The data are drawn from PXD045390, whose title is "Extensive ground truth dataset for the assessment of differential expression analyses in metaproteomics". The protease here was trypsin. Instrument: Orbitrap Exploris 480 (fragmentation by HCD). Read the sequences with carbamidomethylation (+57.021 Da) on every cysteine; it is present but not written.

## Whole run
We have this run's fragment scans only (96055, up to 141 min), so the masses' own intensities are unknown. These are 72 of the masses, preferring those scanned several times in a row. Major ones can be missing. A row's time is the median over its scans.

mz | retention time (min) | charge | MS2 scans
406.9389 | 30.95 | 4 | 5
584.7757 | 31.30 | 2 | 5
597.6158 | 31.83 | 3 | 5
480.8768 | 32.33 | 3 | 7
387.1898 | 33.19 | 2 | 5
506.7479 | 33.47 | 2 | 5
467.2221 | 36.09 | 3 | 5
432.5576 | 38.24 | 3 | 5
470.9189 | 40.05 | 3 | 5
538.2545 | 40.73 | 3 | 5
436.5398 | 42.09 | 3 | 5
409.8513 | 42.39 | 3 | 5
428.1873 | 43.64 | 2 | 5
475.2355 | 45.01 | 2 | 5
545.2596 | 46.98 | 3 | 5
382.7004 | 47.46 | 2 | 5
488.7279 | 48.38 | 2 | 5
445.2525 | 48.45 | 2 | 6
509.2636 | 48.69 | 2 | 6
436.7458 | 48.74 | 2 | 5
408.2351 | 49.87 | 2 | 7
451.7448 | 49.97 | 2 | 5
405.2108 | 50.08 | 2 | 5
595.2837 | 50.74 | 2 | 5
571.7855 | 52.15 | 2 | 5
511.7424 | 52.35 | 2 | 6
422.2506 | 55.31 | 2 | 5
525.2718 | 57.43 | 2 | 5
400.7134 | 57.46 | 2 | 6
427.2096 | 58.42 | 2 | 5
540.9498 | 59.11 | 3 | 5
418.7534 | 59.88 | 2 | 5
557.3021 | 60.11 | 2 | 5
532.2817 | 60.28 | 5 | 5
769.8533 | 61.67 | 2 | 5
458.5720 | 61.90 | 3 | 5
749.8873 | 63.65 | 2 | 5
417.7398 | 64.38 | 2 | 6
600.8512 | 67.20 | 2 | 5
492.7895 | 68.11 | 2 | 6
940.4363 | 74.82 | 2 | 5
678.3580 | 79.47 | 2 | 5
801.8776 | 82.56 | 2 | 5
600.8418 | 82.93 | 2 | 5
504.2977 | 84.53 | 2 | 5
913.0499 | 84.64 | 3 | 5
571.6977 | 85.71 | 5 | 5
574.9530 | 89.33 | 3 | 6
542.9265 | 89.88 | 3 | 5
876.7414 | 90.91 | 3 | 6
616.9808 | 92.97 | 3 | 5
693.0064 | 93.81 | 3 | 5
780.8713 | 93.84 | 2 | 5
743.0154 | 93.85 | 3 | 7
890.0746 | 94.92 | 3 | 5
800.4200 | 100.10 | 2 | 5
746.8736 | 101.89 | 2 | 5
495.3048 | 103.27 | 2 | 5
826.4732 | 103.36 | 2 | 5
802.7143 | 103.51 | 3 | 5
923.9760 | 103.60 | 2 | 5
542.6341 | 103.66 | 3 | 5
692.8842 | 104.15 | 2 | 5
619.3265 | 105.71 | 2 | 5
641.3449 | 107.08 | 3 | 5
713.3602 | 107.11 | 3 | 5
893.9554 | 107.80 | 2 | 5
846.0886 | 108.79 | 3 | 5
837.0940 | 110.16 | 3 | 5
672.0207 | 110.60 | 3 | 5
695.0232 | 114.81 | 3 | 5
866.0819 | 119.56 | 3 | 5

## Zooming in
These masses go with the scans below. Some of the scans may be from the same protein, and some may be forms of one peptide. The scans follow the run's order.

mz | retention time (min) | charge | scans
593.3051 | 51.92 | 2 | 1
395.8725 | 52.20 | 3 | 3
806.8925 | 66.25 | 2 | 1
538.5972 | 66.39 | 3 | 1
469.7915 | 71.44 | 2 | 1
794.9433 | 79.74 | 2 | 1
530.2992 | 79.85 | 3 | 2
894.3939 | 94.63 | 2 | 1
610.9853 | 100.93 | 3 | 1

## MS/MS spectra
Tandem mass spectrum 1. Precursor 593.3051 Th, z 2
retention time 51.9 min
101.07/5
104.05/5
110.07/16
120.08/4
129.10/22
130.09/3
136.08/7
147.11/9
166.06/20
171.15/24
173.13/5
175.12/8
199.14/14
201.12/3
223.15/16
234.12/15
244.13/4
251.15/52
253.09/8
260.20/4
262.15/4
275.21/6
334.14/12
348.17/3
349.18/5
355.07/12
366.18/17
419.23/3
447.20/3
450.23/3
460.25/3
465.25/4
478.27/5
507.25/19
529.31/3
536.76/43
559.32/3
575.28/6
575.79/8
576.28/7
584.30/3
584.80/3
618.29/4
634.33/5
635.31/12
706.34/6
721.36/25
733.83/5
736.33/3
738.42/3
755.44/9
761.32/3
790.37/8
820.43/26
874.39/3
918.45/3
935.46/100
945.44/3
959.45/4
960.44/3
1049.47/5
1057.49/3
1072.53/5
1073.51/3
Candidates:
1. LHDVSCLVSR (0.99)
Protein: aminomethyltransferase (gcvT, Q1MG63, Rhizobium johnstonii)
Annotation: immonium H at 110.07; y1 at 175.12; a2 at 223.15; b2 at 251.15; HD internal at 253.09; y2 at 262.15; b3-H2O at 348.17; b3 at 366.18; y9^2 at 536.76; parent-H2O^2 at 584.30; y5 at 634.33; y6 at 721.36; y7 at 820.43; y8 at 935.46; y9 at 1072.53
Likely co-fragmented peptide: VVLCEKDDLAQGTSSR (3+), giving b2 at 199.14; y4 at 450.23; y5 at 507.25; y6 at 635.31; y7 at 706.34; b8 at 959.45

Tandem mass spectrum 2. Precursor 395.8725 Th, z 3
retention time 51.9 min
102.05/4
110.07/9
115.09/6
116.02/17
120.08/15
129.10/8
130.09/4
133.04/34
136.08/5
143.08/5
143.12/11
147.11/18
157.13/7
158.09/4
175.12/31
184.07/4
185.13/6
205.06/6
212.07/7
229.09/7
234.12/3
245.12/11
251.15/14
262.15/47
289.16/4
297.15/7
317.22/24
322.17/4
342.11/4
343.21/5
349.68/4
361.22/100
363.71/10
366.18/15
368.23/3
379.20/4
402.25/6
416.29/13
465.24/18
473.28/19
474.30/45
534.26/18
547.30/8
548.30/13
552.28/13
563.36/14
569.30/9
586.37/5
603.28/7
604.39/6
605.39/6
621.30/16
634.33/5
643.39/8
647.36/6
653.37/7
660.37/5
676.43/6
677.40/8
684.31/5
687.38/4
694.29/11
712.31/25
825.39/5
The same neutral mass as scan 1, at another charge and at about the same time. Shared peaks include scan 1's b2, b3, y1, y2 and y5.
Candidates:
1. LHDVSCLVSR (0.99)
Protein: aminomethyltransferase (gcvT, Q1MG63, Rhizobium johnstonii)
Annotation: immonium H at 110.07; immonium C(cam) at 133.04; y1-NH3 at 158.09; y1 at 175.12; y2-NH3 at 245.12; b2 at 251.15; y2 at 262.15; y3-H2O at 343.21; y3 at 361.22; b3 at 366.18; b4 at 465.24; y4 at 474.30; b5-H2O at 534.26; b5 at 552.28; y5 at 634.33; a6 at 684.31; b6-H2O at 694.29; b6 at 712.31; b7 at 825.39
Likely co-fragmented peptide: M(ox)GLALNR (2+), giving b2 at 205.06; y2 at 289.16; y3 at 402.25; y4 at 473.28; y5 at 586.37; y6 at 643.39

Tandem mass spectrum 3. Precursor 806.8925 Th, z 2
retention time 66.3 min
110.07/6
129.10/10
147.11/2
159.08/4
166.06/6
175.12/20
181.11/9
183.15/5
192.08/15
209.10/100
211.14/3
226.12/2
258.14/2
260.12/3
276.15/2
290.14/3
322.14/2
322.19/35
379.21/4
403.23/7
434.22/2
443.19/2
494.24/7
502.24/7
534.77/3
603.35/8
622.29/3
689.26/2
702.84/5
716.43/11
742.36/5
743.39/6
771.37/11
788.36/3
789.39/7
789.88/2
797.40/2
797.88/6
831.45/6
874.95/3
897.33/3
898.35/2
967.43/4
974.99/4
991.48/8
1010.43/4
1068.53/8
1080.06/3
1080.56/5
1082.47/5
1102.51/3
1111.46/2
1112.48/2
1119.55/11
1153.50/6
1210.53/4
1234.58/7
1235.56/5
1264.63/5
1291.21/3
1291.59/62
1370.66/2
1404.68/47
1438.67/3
Candidates:
1. AHIGDQCDITVLDR (0.99)
Protein: aminomethyltransferase (gcvT, Q1MG63, Rhizobium johnstonii)
Annotation: immonium H at 110.07; y1 at 175.12; a2 at 181.11; b2 at 209.10; y2 at 290.14; b3 at 322.19; b4 at 379.21; y3 at 403.23; b5 at 494.24; y5 at 603.35; b6 at 622.29; y12^2 at 702.84; y6 at 716.43; y13^2 at 771.37; parent-H2O^2 at 797.88; y7 at 831.45; y8 at 991.48; b9 at 1010.43; y9-NH3 at 1102.51; y9 at 1119.55; b11 at 1210.53; y10 at 1234.58; y11 at 1291.59; y12 at 1404.68; b13 at 1438.67

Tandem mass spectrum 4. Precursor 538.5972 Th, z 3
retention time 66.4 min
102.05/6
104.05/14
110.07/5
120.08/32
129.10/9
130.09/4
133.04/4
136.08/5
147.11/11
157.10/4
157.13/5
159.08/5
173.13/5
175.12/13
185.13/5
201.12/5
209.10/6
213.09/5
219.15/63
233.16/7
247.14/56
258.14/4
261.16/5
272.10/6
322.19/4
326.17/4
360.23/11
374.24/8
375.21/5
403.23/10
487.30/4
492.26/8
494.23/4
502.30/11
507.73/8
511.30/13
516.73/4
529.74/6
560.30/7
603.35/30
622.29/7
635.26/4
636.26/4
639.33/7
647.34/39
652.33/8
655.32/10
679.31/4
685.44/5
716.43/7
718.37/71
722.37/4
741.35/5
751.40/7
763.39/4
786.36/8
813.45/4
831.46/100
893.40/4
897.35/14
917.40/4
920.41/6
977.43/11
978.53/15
Candidates:
1. AHIGDQCDITVLDR with an M+1 precursor (0.99)
Protein: aminomethyltransferase (gcvT, Q1MG63, Rhizobium johnstonii)
Annotation: immonium H at 110.07; immonium C(cam) at 133.04; y1 at 175.12; b2 at 209.10; b3 at 322.19; y3 at 403.23; b5 at 494.23; y4 at 502.30; y5 at 603.35; b6 at 622.29; y6 at 716.43; y7-H2O at 813.45; y7 at 831.46; b8 at 897.35

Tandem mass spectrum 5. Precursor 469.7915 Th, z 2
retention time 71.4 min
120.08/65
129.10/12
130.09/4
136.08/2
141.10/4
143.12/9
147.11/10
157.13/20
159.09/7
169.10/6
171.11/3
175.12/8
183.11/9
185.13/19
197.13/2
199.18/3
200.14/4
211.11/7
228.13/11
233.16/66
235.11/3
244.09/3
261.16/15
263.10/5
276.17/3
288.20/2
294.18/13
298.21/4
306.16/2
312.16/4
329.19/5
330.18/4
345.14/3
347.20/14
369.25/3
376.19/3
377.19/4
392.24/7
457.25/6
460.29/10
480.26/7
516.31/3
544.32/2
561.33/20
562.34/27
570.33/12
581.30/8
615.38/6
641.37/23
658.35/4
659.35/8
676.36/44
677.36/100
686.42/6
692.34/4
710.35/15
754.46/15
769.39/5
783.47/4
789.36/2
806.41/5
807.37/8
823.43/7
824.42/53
Candidates:
1. ALIALQGPR (0.90)
Protein: aminomethyltransferase (gcvT, Q1MG63, Rhizobium johnstonii)
Annotation: a2 at 157.13; y1 at 175.12; b2 at 185.13; b3 at 298.21; y3 at 329.19; b4 at 369.25; y4 at 457.25; y5 at 570.33; y6 at 641.37; y7 at 754.46

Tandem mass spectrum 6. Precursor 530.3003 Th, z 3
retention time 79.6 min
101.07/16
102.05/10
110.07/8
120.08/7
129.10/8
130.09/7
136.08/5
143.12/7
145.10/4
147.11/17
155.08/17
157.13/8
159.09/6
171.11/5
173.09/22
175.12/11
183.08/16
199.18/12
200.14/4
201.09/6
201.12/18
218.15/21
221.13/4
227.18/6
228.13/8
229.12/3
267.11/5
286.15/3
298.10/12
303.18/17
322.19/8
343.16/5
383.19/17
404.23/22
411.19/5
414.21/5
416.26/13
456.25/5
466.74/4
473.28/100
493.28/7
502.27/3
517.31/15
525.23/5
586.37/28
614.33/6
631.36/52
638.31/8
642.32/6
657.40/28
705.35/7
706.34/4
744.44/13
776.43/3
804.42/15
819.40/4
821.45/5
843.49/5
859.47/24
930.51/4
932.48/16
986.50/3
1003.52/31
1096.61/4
Candidates:
1. LLEHPDVQAIGLGAR (0.99)
Protein: aminomethyltransferase (gcvT, Q1MG63, Rhizobium johnstonii)
Annotation: immonium Q at 101.07; immonium E at 102.05; immonium H at 110.07; IG-CO internal at 143.12; IG internal at 171.11; y1 at 175.12; a2 at 199.18; VQ-CO internal at 200.14; b2 at 227.18; VQ internal at 228.13; EH internal at 267.11; y3-NH3 at 286.15; y3 at 303.18; DVQ internal at 343.16; y4 at 416.26; b8^2 at 466.74; y5 at 473.28; b4 at 493.28; b9^2 at 502.27; y6 at 586.37; y7 at 657.40; b6 at 705.35; a7 at 776.43; b7 at 804.42; b8 at 932.48; b9-NH3 at 986.50; b9 at 1003.52; y11 at 1096.61
Likely co-fragmented peptide: EADINLWAK (2+), giving y1 at 147.11; b2 at 201.09; y2 at 218.15; y3 at 404.23; y4 at 517.31; y5 at 631.36; y6 at 744.44; y7 at 859.47; y8 at 930.51

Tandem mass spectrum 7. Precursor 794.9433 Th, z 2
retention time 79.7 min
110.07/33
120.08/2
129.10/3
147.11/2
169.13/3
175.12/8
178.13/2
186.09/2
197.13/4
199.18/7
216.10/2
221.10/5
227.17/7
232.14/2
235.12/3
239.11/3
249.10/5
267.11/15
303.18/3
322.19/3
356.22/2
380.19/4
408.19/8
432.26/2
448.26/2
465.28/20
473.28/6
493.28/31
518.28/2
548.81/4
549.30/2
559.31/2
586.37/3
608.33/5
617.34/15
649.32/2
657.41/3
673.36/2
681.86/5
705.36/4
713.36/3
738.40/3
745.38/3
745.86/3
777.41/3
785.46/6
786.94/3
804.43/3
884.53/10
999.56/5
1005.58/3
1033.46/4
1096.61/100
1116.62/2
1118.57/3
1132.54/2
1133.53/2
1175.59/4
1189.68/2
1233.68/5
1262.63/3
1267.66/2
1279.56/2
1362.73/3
The same neutral mass as scan 6, at another charge and at about the same time. Shared peaks include that scan's b6, b7, y1, y3, y5, y6, y7 and y11.
Candidates:
1. LLEHPDVQAIGLGAR (0.99)
Protein: aminomethyltransferase (gcvT, Q1MG63, Rhizobium johnstonii)
Annotation: immonium H at 110.07; y1 at 175.12; a2 at 199.18; b2 at 227.17; HP internal at 235.12; EH-CO internal at 239.11; EH-H2O internal at 249.10; EH internal at 267.11; y3 at 303.18; b3 at 356.22; LEH internal at 380.19; a4 at 465.28; y5 at 473.28; b4 at 493.28; y11^2 at 548.81; y6 at 586.37; y12-H2O^2 at 608.33; y12^2 at 617.34; y7 at 657.41; y13^2 at 681.86; b6 at 705.36; y14^2 at 738.40; y8 at 785.46; b7 at 804.43; y9 at 884.53; y10 at 999.56; y11 at 1096.61; b10 at 1116.62; y12 at 1233.68; y13 at 1362.73

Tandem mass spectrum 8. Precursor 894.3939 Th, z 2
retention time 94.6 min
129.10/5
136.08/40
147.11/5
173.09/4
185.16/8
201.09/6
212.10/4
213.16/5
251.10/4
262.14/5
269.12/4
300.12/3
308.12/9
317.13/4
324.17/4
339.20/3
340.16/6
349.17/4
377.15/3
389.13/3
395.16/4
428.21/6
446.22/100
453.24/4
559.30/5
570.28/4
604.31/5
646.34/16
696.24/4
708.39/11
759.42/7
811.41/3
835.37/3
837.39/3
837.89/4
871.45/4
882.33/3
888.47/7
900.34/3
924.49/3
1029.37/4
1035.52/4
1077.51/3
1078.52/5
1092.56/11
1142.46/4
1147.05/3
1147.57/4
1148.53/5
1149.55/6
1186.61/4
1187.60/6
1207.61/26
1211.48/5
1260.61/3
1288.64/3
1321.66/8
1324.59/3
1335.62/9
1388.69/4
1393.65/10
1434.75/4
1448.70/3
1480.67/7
Candidates:
1. SGYSGEDGFEISIPSDK (0.90)
Protein: aminomethyltransferase (gcvT, Q1MG63, Rhizobium johnstonii)
Annotation: y1-H2O at 129.10; immonium Y at 136.08; y1 at 147.11; YS internal at 251.10; y2 at 262.14; PSD internal at 300.12; b3 at 308.12; y3 at 349.17; b4-H2O at 377.15; SGED internal at 389.13; b4 at 395.16; y4-H2O at 428.21; y4 at 446.22; y5 at 559.30; y6 at 646.34; b7 at 696.24; y7 at 759.42; b9-H2O at 882.33; y8 at 888.47; b9 at 900.34; b10 at 1029.37; y10 at 1092.56; b11 at 1142.46; b12-H2O at 1211.48; y13 at 1393.65; y14 at 1480.67

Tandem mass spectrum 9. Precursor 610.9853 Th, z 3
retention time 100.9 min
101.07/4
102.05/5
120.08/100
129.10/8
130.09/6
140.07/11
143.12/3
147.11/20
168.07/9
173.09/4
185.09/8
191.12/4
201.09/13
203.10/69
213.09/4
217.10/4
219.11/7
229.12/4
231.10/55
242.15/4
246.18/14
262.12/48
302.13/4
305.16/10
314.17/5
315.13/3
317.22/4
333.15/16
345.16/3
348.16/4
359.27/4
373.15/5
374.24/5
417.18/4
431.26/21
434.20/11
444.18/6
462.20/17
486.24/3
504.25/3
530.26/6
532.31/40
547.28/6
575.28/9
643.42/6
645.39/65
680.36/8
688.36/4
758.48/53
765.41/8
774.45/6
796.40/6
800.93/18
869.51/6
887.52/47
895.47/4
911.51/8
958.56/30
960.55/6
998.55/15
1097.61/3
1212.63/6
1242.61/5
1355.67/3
Candidates:
1. TEAGLFDVSHMGQVIVK (0.99)
Protein: aminomethyltransferase (gcvT, Q1MG63, Rhizobium johnstonii)
Annotation: immonium Q at 101.07; immonium E at 102.05; immonium F at 120.08; y1-H2O at 129.10; y1-NH3 at 130.09; y1 at 147.11; a2 at 203.10; b2-H2O at 213.09; b2 at 231.10; AGL internal at 242.15; y2 at 246.18; b3 at 302.13; y3 at 359.27; y12^2 at 680.36; y14^2 at 765.41; y7 at 774.45; y15^2 at 800.93; y8 at 911.51; y9 at 998.55; y10 at 1097.61; y11 at 1212.63
Likely co-fragmented peptide: GGFAEILTGGGLK (2+), giving b3 at 262.12; y3 at 317.22; b4 at 333.15; y4 at 374.24; y5 at 431.26; b5 at 462.20; y6 at 532.31; b6 at 575.28; y7 at 645.39; b7 at 688.36; y8 at 758.48; y9 at 887.52; y10 at 958.56

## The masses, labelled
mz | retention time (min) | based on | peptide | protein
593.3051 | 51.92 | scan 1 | LHDVSCLVSR | gcvT
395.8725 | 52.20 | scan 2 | LHDVSCLVSR | gcvT
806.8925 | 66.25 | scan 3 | AHIGDQCDITVLDR | gcvT
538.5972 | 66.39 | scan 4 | AHIGDQCDITVLDR with an M+1 precursor | gcvT
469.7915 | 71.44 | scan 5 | ALIALQGPR | gcvT
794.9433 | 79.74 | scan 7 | LLEHPDVQAIGLGAR | gcvT
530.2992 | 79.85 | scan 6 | LLEHPDVQAIGLGAR | gcvT
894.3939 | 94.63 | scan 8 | SGYSGEDGFEISIPSDK | gcvT
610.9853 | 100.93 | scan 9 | TEAGLFDVSHMGQVIVK | gcvT

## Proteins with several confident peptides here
- Scans 1, 2, 3, 4, 5, 6, 7, 8 and 9: 6 peptides of aminomethyltransferase (gcvT, Q1MG63, Rhizobium johnstonii). These scans cover residues 48-64, 136-158, 183-209 and 217-231 of its 378 residues.